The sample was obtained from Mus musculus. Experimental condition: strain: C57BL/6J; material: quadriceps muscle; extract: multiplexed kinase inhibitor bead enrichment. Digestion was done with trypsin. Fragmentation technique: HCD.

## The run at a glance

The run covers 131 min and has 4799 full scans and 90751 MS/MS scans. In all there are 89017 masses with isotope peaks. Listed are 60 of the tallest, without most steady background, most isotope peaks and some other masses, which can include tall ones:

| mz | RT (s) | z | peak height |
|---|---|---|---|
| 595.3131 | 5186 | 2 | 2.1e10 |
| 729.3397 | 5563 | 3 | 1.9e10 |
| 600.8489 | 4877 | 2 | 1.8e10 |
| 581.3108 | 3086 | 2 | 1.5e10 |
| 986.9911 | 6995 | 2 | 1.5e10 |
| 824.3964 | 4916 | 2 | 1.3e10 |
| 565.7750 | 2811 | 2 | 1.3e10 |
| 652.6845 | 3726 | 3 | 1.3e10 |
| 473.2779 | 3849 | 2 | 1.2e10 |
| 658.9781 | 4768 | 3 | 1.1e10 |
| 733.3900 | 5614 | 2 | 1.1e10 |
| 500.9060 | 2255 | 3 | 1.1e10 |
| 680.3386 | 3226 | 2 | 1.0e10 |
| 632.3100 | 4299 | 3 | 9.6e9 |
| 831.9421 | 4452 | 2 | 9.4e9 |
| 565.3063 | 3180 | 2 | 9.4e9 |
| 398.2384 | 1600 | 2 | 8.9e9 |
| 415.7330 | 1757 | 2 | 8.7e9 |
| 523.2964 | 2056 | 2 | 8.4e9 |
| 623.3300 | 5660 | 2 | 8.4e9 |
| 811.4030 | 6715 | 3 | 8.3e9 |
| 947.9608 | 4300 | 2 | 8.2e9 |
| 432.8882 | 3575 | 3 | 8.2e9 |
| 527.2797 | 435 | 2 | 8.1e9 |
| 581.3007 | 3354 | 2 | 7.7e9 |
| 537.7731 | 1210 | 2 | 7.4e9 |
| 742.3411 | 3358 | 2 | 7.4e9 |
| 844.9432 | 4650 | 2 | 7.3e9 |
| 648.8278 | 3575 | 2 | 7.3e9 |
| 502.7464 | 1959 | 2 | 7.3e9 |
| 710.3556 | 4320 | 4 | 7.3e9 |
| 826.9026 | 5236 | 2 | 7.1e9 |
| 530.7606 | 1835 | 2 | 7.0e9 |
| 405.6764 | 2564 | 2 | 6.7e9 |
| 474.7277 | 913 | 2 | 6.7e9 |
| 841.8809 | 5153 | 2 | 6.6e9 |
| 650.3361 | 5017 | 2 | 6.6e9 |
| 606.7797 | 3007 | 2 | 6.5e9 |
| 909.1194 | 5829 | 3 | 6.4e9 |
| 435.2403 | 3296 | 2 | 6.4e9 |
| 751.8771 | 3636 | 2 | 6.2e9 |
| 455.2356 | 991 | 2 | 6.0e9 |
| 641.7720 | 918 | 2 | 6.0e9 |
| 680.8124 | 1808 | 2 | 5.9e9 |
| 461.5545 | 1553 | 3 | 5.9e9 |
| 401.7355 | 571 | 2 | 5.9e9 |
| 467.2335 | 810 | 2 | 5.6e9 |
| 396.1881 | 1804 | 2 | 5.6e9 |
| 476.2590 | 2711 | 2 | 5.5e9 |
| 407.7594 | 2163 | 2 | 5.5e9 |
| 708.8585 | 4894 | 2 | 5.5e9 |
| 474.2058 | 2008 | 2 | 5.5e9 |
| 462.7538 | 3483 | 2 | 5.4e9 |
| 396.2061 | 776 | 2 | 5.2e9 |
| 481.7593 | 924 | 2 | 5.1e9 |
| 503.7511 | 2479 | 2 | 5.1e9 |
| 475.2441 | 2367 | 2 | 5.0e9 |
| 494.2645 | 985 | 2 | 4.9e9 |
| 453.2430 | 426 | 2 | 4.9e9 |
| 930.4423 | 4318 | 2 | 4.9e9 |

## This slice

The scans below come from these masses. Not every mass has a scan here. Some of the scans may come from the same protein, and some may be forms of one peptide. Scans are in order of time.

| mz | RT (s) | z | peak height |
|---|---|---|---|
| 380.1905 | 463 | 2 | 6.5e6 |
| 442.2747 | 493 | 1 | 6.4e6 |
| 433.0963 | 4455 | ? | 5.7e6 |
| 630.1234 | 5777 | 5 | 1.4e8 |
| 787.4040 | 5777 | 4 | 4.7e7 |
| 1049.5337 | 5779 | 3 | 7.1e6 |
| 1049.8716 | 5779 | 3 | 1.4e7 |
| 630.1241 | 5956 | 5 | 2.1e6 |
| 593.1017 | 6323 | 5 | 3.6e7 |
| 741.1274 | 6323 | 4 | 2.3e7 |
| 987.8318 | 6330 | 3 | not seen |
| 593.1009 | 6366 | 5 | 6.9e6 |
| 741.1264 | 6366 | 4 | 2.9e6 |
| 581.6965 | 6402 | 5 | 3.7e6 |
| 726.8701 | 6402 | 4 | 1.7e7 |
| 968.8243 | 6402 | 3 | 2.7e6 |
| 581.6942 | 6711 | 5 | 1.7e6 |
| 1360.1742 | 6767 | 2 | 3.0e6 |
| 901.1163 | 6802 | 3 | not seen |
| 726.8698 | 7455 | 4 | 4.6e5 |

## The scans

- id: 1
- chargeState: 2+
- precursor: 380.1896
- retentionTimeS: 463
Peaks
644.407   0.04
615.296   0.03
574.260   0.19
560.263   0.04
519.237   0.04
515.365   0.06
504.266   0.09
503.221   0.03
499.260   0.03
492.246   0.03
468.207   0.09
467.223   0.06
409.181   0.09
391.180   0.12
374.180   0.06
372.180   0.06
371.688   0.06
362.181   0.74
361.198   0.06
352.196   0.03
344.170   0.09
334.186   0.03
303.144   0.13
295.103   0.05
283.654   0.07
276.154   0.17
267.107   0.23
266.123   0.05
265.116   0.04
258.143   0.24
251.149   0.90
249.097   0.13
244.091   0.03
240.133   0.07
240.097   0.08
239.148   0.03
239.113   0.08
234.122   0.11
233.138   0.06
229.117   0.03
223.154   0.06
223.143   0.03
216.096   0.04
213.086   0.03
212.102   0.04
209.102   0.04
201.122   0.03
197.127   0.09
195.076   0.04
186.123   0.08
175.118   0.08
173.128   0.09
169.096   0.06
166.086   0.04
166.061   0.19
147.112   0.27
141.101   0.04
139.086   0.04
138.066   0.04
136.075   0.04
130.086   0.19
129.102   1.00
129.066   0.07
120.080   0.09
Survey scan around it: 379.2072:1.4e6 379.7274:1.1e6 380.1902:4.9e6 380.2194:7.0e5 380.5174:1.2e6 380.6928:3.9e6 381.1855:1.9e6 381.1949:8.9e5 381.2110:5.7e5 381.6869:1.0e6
Leading candidate: GKAEAHF 85%
Ion assignments:
| m/z | ion |
|---|---|
| 120.080 | immonium F |
| 166.086 | y1 |
| 169.096 | b2-NH3 |
| 186.123 | b2 |
| 239.148 | b3-H2O |
| 240.133 | b3-NH3 |
| 303.144 | y2 |
| 374.180 | y3 |
| 503.221 | y4 |
| 574.260 | y5 |

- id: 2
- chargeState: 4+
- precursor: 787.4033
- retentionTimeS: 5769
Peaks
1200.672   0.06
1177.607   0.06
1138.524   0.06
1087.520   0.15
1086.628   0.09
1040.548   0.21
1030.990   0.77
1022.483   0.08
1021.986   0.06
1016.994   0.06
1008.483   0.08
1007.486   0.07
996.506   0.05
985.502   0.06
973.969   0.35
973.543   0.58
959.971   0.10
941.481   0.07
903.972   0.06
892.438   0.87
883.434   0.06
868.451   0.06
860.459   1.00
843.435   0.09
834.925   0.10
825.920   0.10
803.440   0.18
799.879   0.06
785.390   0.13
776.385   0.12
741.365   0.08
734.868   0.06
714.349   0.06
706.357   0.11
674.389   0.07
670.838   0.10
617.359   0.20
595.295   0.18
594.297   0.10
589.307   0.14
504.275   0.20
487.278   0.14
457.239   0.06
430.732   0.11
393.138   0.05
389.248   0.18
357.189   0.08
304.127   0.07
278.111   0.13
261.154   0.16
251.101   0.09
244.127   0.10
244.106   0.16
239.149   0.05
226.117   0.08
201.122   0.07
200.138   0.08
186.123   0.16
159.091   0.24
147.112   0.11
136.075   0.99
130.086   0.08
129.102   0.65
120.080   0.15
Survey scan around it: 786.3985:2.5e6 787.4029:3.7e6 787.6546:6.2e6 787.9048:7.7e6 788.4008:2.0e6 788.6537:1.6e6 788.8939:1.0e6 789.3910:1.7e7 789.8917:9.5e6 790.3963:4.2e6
Leading candidate: GKAEAHFSLVHYAGTVDYNIIGWLDKNK 99%
Ion assignments:
| m/z | ion |
|---|---|
| 120.080 | b3-H2O^2 |
| 129.102 | y1-H2O |
| 130.086 | y1-NH3 |
| 136.075 | immonium Y |
| 147.112 | y1 |
| 159.091 | immonium W |
| 186.123 | b2 |
| 200.138 | internal KA |
| 201.122 | internal SL |
| 239.149 | b3-H2O |
| 244.106 | internal GW |
| 244.127 | y2-NH3 |
| 261.154 | y2 |
| 278.111 | internal YN |
| 357.189 | internal IGW |
| 389.248 | y3 |
| 393.138 | internal DYN |
| 430.732 | y7^2 |
| 457.239 | b5 |
| 487.278 | y8^2 |
| 504.275 | y4 |
| 589.307 | b11^2 |
| 594.297 | b6 |
| 595.295 | b17^3 |
| 617.359 | y5 |
| 670.838 | b12^2 |
| 706.357 | b13^2 |
| 734.868 | b14^2 |
| 741.365 | b7 |
| 776.385 | b15-H2O^2 |
| 785.390 | b15^2 |
| 803.440 | y6 |
| 825.920 | b16-H2O^2 |
| 834.925 | b16^2 |
| 843.435 | y7-NH3 |
| 860.459 | y7 |
| 868.451 | y15^2 |
| 883.434 | b17-H2O^2 |
| 892.438 | b17^2 |
| 903.972 | y16^2 |
| 941.481 | b9 |
| 973.543 | y8 |
| 973.969 | b18^2 |
| 985.502 | y17^2 |
| 1021.986 | b19-H2O^2 |
| 1022.483 | b19-NH3^2 |
| 1030.990 | b19^2 |
| 1040.548 | b10 |
| 1086.628 | y9 |
| 1177.607 | b11 |
| 1200.672 | y10 |

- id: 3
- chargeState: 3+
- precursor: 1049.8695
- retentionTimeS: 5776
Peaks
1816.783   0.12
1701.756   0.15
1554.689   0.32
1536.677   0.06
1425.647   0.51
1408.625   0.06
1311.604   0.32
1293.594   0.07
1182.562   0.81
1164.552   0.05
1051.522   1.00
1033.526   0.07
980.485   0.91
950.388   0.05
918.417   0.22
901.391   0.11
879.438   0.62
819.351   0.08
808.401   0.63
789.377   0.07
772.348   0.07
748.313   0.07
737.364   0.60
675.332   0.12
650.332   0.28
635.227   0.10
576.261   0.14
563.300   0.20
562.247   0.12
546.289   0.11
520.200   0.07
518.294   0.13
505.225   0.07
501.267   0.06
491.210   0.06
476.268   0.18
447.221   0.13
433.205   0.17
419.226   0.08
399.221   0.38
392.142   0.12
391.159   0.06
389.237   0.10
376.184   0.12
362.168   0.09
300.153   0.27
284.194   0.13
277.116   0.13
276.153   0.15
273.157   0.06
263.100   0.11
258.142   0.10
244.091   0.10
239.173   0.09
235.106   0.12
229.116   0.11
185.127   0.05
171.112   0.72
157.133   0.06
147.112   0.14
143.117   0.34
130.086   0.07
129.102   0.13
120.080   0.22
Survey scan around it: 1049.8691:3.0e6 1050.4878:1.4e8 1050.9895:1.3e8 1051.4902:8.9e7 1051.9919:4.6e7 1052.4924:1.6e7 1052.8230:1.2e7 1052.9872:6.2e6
Leading candidate: GKAEAHFSLVHYAGTVDYNIIGWLDKNK selected as M+1 25%
Ion assignments:
| m/z | ion |
|---|---|
| 120.080 | b3-H2O^2 |
| 129.102 | y1-H2O |
| 130.086 | y1-NH3 |
| 147.112 | y1 |

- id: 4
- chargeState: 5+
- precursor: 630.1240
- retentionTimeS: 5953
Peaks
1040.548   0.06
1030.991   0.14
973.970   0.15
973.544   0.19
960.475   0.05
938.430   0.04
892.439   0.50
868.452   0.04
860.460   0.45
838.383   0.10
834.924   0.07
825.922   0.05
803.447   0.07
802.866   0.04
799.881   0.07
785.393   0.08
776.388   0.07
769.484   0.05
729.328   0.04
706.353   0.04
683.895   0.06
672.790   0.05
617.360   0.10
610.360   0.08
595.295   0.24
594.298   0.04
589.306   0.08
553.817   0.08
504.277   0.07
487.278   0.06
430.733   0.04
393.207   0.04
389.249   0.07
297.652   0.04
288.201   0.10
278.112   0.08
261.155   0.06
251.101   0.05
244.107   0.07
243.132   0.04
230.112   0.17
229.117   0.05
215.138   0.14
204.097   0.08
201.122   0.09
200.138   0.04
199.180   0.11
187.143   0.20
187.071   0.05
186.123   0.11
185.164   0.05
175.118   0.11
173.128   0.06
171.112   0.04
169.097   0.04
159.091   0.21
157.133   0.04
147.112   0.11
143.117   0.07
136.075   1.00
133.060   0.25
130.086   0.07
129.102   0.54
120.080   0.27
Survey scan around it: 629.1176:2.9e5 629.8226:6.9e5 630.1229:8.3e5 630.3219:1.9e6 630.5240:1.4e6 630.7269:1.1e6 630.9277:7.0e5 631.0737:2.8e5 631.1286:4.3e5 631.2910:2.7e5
The same neutral mass as scan 2, in a different charge state, but 3 min later. Shared peaks include that scan's y3, y4, y5, y7, y7^2, y8, y8^2 and y15^2.
Leading candidate: GKAEAHFSLVHYAGTVDYNIIGWLDKNK 99%
Ion assignments:
| m/z | ion |
|---|---|
| 120.080 | b3-H2O^2 |
| 129.102 | y1-H2O |
| 130.086 | y1-NH3 |
| 136.075 | immonium Y |
| 143.117 | internal IG-CO |
| 147.112 | y1 |
| 159.091 | immonium W |
| 169.097 | b2-NH3 |
| 171.112 | internal IG |
| 173.128 | internal SL-CO |
| 186.123 | b2 |
| 200.138 | internal KA |
| 201.122 | internal SL |
| 229.117 | internal LD |
| 230.112 | internal AGT |
| 244.107 | internal GW |
| 261.155 | y2 |
| 278.112 | internal YN |
| 297.652 | b6^2 |
| 389.249 | y3 |
| 393.207 | b11^3 |
| 430.733 | y7^2 |
| 487.278 | y8^2 |
| 504.277 | y4 |
| 589.306 | b11^2 |
| 594.298 | b6 |
| 595.295 | b17^3 |
| 617.360 | y5 |
| 706.353 | b13^2 |
| 776.388 | b15-H2O^2 |
| 785.393 | b15^2 |
| 825.922 | b16-H2O^2 |
| 834.924 | b16^2 |
| 860.460 | y7 |
| 868.452 | y15^2 |
| 892.439 | b17^2 |
| 973.544 | y8 |
| 973.970 | b18^2 |
| 1030.991 | b19^2 |
| 1040.548 | b10 |

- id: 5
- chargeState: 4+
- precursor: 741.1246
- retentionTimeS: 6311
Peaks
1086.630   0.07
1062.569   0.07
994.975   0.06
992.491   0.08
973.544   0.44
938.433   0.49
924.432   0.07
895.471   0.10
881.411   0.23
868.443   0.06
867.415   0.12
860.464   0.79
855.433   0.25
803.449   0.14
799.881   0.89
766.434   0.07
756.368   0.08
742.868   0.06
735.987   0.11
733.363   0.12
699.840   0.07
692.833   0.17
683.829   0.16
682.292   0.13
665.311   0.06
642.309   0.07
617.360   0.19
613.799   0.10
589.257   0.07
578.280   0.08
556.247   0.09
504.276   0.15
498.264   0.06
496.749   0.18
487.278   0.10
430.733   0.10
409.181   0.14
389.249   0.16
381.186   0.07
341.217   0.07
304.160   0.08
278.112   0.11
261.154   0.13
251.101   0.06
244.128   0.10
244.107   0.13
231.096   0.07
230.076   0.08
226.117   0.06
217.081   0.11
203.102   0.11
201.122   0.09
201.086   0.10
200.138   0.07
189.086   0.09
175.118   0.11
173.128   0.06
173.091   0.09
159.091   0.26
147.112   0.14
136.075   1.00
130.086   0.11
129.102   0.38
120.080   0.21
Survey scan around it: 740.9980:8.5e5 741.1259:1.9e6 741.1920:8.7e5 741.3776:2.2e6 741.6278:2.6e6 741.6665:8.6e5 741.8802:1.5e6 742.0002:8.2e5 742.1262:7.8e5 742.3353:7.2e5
Compared with scan 4, this peptide measures about 185.11 Da lighter. Shared peaks include scan 4's y3, y4, y5, y7, y7^2, y8, y8^2 and y15^2. Moved by the same mass, divided by the ion's charge: that scan's b6 to 409.181 (b4 here), b10 to 855.433 (b8 here), b11^2 to 496.749 (b9^2 here), b13^2 to 613.799 (b11^2 here), b15^2 to 692.833 (b13^2 here).
Leading candidate: AEAHFSLVHYAGTVDYNIIGWLDKNK 99%
Ion assignments:
| m/z | ion |
|---|---|
| 120.080 | immonium F |
| 129.102 | y1-H2O |
| 130.086 | y1-NH3 |
| 136.075 | immonium Y |
| 147.112 | y1 |
| 159.091 | immonium W |
| 173.091 | a2 |
| 173.128 | internal SL-CO |
| 201.086 | b2 |
| 201.122 | internal SL |
| 244.107 | internal GW |
| 244.128 | a3 |
| 261.154 | y2 |
| 278.112 | internal YN |
| 341.217 | internal NII |
| 381.186 | a4 |
| 389.249 | y3 |
| 409.181 | b4 |
| 430.733 | y7^2 |
| 487.278 | y8^2 |
| 496.749 | b9^2 |
| 504.276 | y4 |
| 556.247 | b5 |
| 578.280 | b10^2 |
| 613.799 | b11^2 |
| 617.360 | y5 |
| 642.309 | b12^2 |
| 683.829 | b13-H2O^2 |
| 692.833 | b13^2 |
| 733.363 | b14-H2O^2 |
| 756.368 | b7 |
| 799.881 | b15^2 |
| 855.433 | b8 |
| 860.464 | y7 |
| 868.443 | y15^2 |
| 881.411 | b16^2 |
| 938.433 | b17^2 |
| 973.544 | y8 |
| 992.491 | b9 |
| 994.975 | b18^2 |
| 1086.630 | y9 |

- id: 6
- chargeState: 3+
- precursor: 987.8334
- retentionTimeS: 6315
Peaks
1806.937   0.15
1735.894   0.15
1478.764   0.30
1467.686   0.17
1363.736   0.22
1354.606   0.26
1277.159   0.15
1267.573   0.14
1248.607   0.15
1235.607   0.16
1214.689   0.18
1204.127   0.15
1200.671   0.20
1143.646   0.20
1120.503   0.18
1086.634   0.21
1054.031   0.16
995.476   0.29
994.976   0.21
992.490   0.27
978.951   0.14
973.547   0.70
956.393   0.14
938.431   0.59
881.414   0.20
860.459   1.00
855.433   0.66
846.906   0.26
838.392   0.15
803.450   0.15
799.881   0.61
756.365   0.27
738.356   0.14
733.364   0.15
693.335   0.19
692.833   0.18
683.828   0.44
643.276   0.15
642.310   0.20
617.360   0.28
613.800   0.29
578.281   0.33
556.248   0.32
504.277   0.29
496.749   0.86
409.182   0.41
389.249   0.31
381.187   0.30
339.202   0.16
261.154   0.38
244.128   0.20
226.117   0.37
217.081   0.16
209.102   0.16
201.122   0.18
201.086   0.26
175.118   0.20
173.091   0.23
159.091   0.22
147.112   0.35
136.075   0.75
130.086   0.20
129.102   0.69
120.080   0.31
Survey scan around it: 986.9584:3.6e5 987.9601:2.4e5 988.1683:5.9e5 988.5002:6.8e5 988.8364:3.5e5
Same neutral mass as scan 5, at another charge and at about the same time. Recurring here: that scan's y1, y2, y3, y4, y5, y7, y8 and y9.
Leading candidate: AEAHFSLVHYAGTVDYNIIGWLDKNK 99%
Ion assignments:
| m/z | ion |
|---|---|
| 120.080 | immonium F |
| 129.102 | y1-H2O |
| 130.086 | y1-NH3 |
| 136.075 | immonium Y |
| 147.112 | y1 |
| 159.091 | immonium W |
| 173.091 | a2 |
| 201.086 | b2 |
| 201.122 | internal SL |
| 209.102 | internal AH |
| 244.128 | a3 |
| 261.154 | y2 |
| 381.187 | a4 |
| 389.249 | y3 |
| 409.182 | b4 |
| 496.749 | b9^2 |
| 504.277 | y4 |
| 556.248 | b5 |
| 578.281 | b10^2 |
| 613.800 | b11^2 |
| 617.360 | y5 |
| 642.310 | b12^2 |
| 643.276 | b6 |
| 683.828 | b13-H2O^2 |
| 692.833 | b13^2 |
| 693.335 | b13^2 isotope |
| 733.364 | b14-H2O^2 |
| 738.356 | b7-H2O |
| 756.365 | b7 |
| 799.881 | b15^2 |
| 855.433 | b8 |
| 860.459 | y7 |
| 881.414 | b16^2 |
| 938.431 | b17^2 |
| 973.547 | y8 |
| 992.490 | b9 |
| 994.976 | b18^2 |
| 995.476 | b18^2 isotope |
| 1054.031 | y18^2 |
| 1086.634 | y9 |
| 1200.671 | y10 |
| 1277.159 | y22^2 |
| 1363.736 | y11 |
| 1478.764 | y12 |
| 1735.894 | y15 |
| 1806.937 | y16 |

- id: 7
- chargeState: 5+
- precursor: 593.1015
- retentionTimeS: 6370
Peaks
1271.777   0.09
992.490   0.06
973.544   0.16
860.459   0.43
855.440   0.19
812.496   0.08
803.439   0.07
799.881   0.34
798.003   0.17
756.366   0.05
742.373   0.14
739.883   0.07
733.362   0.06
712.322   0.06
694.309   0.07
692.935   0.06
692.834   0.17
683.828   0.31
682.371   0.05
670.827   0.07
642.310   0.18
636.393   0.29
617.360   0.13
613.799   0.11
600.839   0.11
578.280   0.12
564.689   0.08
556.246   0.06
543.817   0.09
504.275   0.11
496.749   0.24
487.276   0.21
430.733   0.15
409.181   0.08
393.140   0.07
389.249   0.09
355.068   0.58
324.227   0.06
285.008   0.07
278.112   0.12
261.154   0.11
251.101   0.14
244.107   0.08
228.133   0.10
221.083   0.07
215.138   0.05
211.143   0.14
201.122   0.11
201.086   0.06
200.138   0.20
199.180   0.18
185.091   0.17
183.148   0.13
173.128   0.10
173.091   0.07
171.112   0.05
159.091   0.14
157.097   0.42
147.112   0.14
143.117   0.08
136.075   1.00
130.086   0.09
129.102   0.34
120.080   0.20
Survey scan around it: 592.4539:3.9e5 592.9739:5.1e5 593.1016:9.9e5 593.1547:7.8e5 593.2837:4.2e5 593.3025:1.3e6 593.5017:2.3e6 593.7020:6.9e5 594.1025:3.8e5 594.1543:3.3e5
Same neutral mass as scan 5, at another charge. Recurring here: scan 5's y2, y3, y4, y5, y7, y7^2, y8 and y8^2.
Leading candidate: AEAHFSLVHYAGTVDYNIIGWLDKNK 99%
Ion assignments:
| m/z | ion |
|---|---|
| 120.080 | immonium F |
| 129.102 | y1-H2O |
| 130.086 | y1-NH3 |
| 136.075 | immonium Y |
| 143.117 | internal IG-CO |
| 147.112 | y1 |
| 159.091 | immonium W |
| 171.112 | internal IG |
| 173.091 | a2 |
| 173.128 | internal SL-CO |
| 200.138 | internal NI-CO |
| 201.086 | b2 |
| 201.122 | internal SL |
| 228.133 | internal NI |
| 244.107 | internal GW |
| 261.154 | y2 |
| 278.112 | internal YN |
| 389.249 | y3 |
| 393.140 | internal DYN |
| 409.181 | b4 |
| 430.733 | y7^2 |
| 487.276 | y8^2 |
| 496.749 | b9^2 |
| 504.275 | y4 |
| 543.817 | y9^2 |
| 556.246 | b5 |
| 578.280 | b10^2 |
| 600.839 | y10^2 |
| 613.799 | b11^2 |
| 617.360 | y5 |
| 642.310 | b12^2 |
| 682.371 | y11^2 |
| 683.828 | b13-H2O^2 |
| 692.834 | b13^2 |
| 733.362 | b14-H2O^2 |
| 739.883 | y12^2 |
| 742.373 | b14^2 |
| 756.366 | b7 |
| 799.881 | b15^2 |
| 803.439 | y6 |
| 855.440 | b8 |
| 860.459 | y7 |
| 973.544 | y8 |
| 992.490 | b9 |

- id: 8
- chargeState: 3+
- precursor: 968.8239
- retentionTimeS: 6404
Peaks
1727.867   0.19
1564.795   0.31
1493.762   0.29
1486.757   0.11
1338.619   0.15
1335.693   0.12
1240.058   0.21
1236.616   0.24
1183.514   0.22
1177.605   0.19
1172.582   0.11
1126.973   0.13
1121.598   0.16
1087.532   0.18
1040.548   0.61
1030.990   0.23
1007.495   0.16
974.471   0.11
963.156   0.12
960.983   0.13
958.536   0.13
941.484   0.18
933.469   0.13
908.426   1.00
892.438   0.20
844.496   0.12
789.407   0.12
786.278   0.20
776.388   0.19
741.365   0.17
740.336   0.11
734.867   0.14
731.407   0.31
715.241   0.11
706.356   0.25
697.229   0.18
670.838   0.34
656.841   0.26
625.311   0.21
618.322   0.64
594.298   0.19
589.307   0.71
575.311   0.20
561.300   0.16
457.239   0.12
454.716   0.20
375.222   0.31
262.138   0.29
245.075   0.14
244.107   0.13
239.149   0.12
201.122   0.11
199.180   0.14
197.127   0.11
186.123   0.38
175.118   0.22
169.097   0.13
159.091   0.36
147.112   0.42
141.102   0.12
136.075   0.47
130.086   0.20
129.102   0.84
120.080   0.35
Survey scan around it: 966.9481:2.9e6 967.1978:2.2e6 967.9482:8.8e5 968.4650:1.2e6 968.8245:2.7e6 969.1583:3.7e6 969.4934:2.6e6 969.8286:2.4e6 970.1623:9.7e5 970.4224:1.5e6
Compared with scan 4, this peptide measures about 242.13 Da lighter. Shared peaks include scan 4's b2, b6, b10, b11^2, b13^2, b17^2, b19^2 and y1. Moved by the same mass: scan 4's y4 to 262.138 (y2 here), y5 to 375.222 (y3 here), y7 to 618.322 (y5 here), y8 to 731.407 (y6 here).
Leading candidate: GKAEAHFSLVHYAGTVDYNIIGWLDK 99%
Ion assignments:
| m/z | ion |
|---|---|
| 120.080 | b3-H2O^2 |
| 129.102 | y1-H2O |
| 130.086 | y1-NH3 |
| 136.075 | immonium Y |
| 147.112 | y1 |
| 159.091 | immonium W |
| 169.097 | b2-NH3 |
| 186.123 | b2 |
| 201.122 | internal SL |
| 239.149 | b3-H2O |
| 244.107 | internal GW |
| 262.138 | y2 |
| 375.222 | y3 |
| 457.239 | b5 |
| 561.300 | y4 |
| 589.307 | b11^2 |
| 594.298 | b6 |
| 618.322 | y5 |
| 670.838 | b12^2 |
| 706.356 | b13^2 |
| 731.407 | y6 |
| 734.867 | b14^2 |
| 741.365 | b7 |
| 776.388 | b15-H2O^2 |
| 844.496 | y7 |
| 892.438 | b17^2 |
| 941.484 | b9 |
| 958.536 | y8 |
| 963.156 | precursor-NH3^3 |
| 1030.990 | b19^2 |
| 1040.548 | b10 |
| 1087.532 | b20^2 |
| 1121.598 | y9 |
| 1172.582 | b22^2 |
| 1177.605 | b11 |
| 1236.616 | y10 |
| 1335.693 | y11 |
| 1493.762 | y13 |
| 1564.795 | y14 |
| 1727.867 | y15 |

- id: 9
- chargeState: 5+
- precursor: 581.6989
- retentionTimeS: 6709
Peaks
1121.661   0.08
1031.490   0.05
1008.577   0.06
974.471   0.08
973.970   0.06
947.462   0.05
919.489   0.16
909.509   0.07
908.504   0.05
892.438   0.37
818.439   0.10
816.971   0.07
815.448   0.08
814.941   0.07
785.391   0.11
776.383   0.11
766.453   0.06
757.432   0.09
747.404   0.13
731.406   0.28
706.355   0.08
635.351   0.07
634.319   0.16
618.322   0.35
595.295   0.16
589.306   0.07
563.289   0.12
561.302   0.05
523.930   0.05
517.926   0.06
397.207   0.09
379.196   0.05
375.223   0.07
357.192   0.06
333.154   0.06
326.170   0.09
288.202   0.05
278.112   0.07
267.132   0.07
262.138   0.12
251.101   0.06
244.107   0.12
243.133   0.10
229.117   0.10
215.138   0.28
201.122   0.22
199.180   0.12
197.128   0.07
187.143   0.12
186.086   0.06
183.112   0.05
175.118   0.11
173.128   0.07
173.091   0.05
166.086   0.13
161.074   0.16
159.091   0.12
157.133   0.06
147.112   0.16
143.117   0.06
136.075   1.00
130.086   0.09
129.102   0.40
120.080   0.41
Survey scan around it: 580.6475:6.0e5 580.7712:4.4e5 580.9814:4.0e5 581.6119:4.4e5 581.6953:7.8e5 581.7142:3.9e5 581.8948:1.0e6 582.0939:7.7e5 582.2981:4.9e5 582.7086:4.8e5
Same neutral mass as scan 8, in a different charge state, but 5 min later. Recurring here: that scan's b13^2, b17^2, y1, y2, y3, y4, y5 and y6.
Leading candidate: GKAEAHFSLVHYAGTVDYNIIGWLDK 90%
Ion assignments:
| m/z | ion |
|---|---|
| 120.080 | b3-H2O^2 |
| 129.102 | y1-H2O |
| 130.086 | y1-NH3 |
| 136.075 | immonium Y |
| 147.112 | y1 |
| 159.091 | immonium W |
| 173.128 | internal SL-CO |
| 183.112 | internal SL-H2O |
| 201.122 | internal SL |
| 229.117 | internal LD |
| 244.107 | internal GW |
| 262.138 | y2 |
| 278.112 | internal YN |
| 357.192 | internal IGW |
| 375.223 | y3 |
| 523.930 | b15^3 |
| 561.302 | y4 |
| 589.306 | b11^2 |
| 595.295 | b17^3 |
| 618.322 | y5 |
| 706.355 | b13^2 |
| 731.406 | y6 |
| 776.383 | b15-H2O^2 |
| 785.391 | b15^2 |
| 892.438 | b17^2 |
| 973.970 | b18^2 |
| 974.471 | b18^2 isotope |

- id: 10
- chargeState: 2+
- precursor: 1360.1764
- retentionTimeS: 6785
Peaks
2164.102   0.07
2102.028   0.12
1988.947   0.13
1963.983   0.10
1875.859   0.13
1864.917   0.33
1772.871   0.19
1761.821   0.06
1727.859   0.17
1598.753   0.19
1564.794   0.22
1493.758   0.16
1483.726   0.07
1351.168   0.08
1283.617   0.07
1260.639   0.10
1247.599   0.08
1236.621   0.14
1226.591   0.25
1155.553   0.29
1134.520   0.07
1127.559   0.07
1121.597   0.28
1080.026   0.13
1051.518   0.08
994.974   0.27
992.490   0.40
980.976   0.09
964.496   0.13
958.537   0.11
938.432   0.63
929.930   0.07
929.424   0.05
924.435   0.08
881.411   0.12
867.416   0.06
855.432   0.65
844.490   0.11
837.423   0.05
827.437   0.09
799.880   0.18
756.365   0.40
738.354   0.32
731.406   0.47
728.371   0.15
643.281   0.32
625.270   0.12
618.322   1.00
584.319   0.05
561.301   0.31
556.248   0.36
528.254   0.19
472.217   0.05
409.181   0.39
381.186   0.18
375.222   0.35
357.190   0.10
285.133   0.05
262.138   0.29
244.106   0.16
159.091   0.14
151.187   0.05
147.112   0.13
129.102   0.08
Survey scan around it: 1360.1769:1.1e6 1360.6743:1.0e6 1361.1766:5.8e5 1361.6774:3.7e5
Against scan 8, the neutral mass is about 185.11 Da lighter. Recurring here: scan 8's y6, y7, y8, y9, y10, y13, y14 and y15. Shifted by that mass: that scan's b6 to 409.181 (b4 here), b7 to 556.248 (b5 here), b9 to 756.365 (b7 here), b10 to 855.432 (b8 here), b11 to 992.490 (b9 here).
Leading candidate: AEAHFSLVHYAGTVDYNIIGWLDK 99%
Ion assignments:
| m/z | ion |
|---|---|
| 129.102 | y1-H2O |
| 147.112 | y1 |
| 159.091 | immonium W |
| 244.106 | internal GW |
| 262.138 | y2 |
| 285.133 | internal HF |
| 357.190 | internal IGW |
| 375.222 | y3 |
| 381.186 | a4 |
| 409.181 | b4 |
| 472.217 | internal GWLD |
| 528.254 | a5 |
| 556.248 | b5 |
| 561.301 | y4 |
| 618.322 | y5 |
| 625.270 | b6-H2O |
| 643.281 | b6 |
| 728.371 | a7 |
| 731.406 | y6 |
| 738.354 | b7-H2O |
| 756.365 | b7 |
| 799.880 | b15^2 |
| 827.437 | a8 |
| 837.423 | b8-H2O |
| 844.490 | y7 |
| 855.432 | b8 |
| 881.411 | b16^2 |
| 929.424 | b17-H2O^2 |
| 929.930 | b17-H2O^2 isotope |
| 938.432 | b17^2 |
| 958.537 | y8 |
| 964.496 | a9 |
| 992.490 | b9 |
| 994.974 | b18^2 |
| 1051.518 | b19^2 |
| 1080.026 | b20^2 |
| 1121.597 | y9 |
| 1127.559 | a10 |
| 1155.553 | b10 |
| 1226.591 | b11 |
| 1236.621 | y10 |
| 1283.617 | b12 |
| 1351.168 | precursor-H2O^2 |
| 1483.726 | b14 |
| 1493.758 | y13 |
| 1564.794 | y14 |
| 1598.753 | b15 |
| 1727.859 | y15 |
| 1761.821 | b16 |
| 1864.917 | y16 |
| 1875.859 | b17 |
| 1963.983 | y17 |
| 1988.947 | b18 |
| 2102.028 | b19 |
| 2164.102 | y19 |

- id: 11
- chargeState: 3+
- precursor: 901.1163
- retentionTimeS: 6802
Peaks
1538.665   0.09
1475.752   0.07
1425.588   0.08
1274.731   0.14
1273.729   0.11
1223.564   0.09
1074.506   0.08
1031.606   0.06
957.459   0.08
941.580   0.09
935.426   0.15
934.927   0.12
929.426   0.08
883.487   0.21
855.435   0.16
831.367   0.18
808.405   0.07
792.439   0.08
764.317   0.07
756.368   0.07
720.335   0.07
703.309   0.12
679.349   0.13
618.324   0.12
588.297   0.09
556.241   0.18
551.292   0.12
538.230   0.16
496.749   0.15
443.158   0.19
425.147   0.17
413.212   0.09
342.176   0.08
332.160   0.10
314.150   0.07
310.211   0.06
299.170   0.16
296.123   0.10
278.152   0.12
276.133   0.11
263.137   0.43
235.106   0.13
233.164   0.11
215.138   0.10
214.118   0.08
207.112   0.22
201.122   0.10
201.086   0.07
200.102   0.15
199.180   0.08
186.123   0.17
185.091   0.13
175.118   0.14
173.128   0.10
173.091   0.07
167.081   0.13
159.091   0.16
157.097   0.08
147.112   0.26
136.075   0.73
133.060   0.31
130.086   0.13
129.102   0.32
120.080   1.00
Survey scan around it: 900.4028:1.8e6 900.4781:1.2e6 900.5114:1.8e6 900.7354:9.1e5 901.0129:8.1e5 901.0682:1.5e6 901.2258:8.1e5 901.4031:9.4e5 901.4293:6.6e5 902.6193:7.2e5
Leading candidate: AEAHFSLVHYAGTVD[Dehydrated]YNIIGWLDK 20% / AEAHFSLVHYAGT[Dehydrated]VDYNIIGWLDK 15%
Ion assignments for the leading candidate:
| m/z | ion |
|---|---|
| 120.080 | immonium F |
| 129.102 | y1-H2O |
| 130.086 | y1-NH3 |
| 136.075 | immonium Y |
| 147.112 | y1 |
| 159.091 | immonium W |
| 173.091 | a2 |
| 201.086 | b2 |
| 496.749 | b9^2 |
| 556.241 | b5 |
| 618.324 | y5 |
| 756.368 | b7 |
| 855.435 | b8 |
| 929.426 | b17^2 |
| 1475.752 | y13 |

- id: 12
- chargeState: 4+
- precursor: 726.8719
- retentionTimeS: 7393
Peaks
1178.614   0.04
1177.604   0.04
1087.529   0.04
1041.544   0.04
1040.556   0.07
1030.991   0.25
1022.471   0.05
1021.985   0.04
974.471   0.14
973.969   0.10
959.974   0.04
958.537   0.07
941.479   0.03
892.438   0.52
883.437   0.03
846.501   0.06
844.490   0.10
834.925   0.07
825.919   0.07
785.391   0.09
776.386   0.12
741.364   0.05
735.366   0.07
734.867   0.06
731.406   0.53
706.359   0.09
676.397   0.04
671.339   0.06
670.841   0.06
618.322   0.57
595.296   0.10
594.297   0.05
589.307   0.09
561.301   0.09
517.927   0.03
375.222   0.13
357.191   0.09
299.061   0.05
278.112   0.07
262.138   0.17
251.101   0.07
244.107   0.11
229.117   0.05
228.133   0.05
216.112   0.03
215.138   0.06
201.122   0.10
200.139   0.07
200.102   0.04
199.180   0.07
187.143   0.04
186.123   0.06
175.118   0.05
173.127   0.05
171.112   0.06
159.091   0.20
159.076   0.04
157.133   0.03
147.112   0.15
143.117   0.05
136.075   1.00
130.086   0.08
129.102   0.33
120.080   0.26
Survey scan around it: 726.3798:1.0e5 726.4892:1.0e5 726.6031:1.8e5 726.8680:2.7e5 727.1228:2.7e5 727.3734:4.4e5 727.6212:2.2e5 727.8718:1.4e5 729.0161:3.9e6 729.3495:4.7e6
Same neutral mass as scan 9, in a different charge state, but 11 min later. The peaks in common include that scan's b17^3, b18^2, y1, y2, y3, y4, y5 and y6.
Leading candidate: GKAEAHFSLVHYAGTVDYNIIGWLDK 99%
Ion assignments:
| m/z | ion |
|---|---|
| 120.080 | b3-H2O^2 |
| 129.102 | y1-H2O |
| 130.086 | y1-NH3 |
| 136.075 | immonium Y |
| 143.117 | internal IG-CO |
| 147.112 | y1 |
| 159.076 | internal GT |
| 159.091 | immonium W |
| 171.112 | internal IG |
| 173.127 | internal SL-CO |
| 186.123 | b2 |
| 200.139 | internal KA |
| 201.122 | internal SL |
| 216.112 | internal GW-CO |
| 228.133 | internal NI |
| 229.117 | internal LD |
| 244.107 | internal GW |
| 262.138 | y2 |
| 278.112 | internal YN |
| 357.191 | internal IGW |
| 375.222 | y3 |
| 561.301 | y4 |
| 589.307 | b11^2 |
| 594.297 | b6 |
| 595.296 | b17^3 |
| 618.322 | y5 |
| 670.841 | b12^2 |
| 671.339 | b12^2 isotope |
| 706.359 | b13^2 |
| 731.406 | y6 |
| 734.867 | b14^2 |
| 735.366 | b14^2 isotope |
| 741.364 | b7 |
| 776.386 | b15-H2O^2 |
| 785.391 | b15^2 |
| 825.919 | b16-H2O^2 |
| 834.925 | b16^2 |
| 844.490 | y7 |
| 883.437 | y23^3 |
| 892.438 | b17^2 |
| 941.479 | b9 |
| 958.537 | y8 |
| 973.969 | b18^2 |
| 974.471 | b18^2 isotope |
| 1021.985 | b19-H2O^2 |
| 1022.471 | b19-NH3^2 |
| 1030.991 | b19^2 |
| 1040.556 | b10 |
| 1087.529 | b20^2 |
| 1177.604 | b11 |
| 1178.614 | b11 isotope |

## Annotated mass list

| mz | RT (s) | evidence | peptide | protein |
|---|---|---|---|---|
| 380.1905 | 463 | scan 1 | GKAEAHF | Myh4 (or a close relative) |
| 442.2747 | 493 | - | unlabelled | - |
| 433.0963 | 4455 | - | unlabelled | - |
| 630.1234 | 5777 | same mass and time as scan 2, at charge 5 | GKAEAHFSLVHYAGTVDYNIIGWLDKNK | Myh4 |
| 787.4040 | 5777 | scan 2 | GKAEAHFSLVHYAGTVDYNIIGWLDKNK | Myh4 |
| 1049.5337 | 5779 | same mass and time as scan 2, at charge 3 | GKAEAHFSLVHYAGTVDYNIIGWLDKNK | Myh4 |
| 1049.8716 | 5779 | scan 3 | GKAEAHFSLVHYAGTVDYNIIGWLDKNK selected as M+1 (only a guess) | Myh4, if the peptide is right |
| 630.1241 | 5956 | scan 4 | GKAEAHFSLVHYAGTVDYNIIGWLDKNK | Myh4 |
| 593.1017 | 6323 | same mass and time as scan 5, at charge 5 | AEAHFSLVHYAGTVDYNIIGWLDKNK | Myh4 |
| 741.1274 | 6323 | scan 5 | AEAHFSLVHYAGTVDYNIIGWLDKNK | Myh4 |
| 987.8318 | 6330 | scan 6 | AEAHFSLVHYAGTVDYNIIGWLDKNK | Myh4 |
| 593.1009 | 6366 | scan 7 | AEAHFSLVHYAGTVDYNIIGWLDKNK | Myh4 |
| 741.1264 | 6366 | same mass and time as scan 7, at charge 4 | AEAHFSLVHYAGTVDYNIIGWLDKNK | Myh4 |
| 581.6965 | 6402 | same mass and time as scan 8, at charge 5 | GKAEAHFSLVHYAGTVDYNIIGWLDK | Myh4 |
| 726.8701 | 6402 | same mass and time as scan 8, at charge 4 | GKAEAHFSLVHYAGTVDYNIIGWLDK | Myh4 |
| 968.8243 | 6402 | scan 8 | GKAEAHFSLVHYAGTVDYNIIGWLDK | Myh4 |
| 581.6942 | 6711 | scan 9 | GKAEAHFSLVHYAGTVDYNIIGWLDK | Myh4 |
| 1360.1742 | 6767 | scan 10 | AEAHFSLVHYAGTVDYNIIGWLDK | Myh4 |
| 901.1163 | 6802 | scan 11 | AEAHFSLVHYAGTVD[Dehydrated]YNIIGWLDK (only a guess) | Myh4, if the peptide is right |
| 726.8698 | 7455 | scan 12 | GKAEAHFSLVHYAGTVDYNIIGWLDK | Myh4 |

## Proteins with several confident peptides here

- Scans 1, 2, 4, 5, 6, 7, 8, 9, 10 and 12: 5 peptides of Myosin-4 (Myh4, Q5SX39). These scans cover residues 574-601 of its 1939 residues. 1 of the peptides could also come from a close relative. Scans 3 and 11 may belong here too.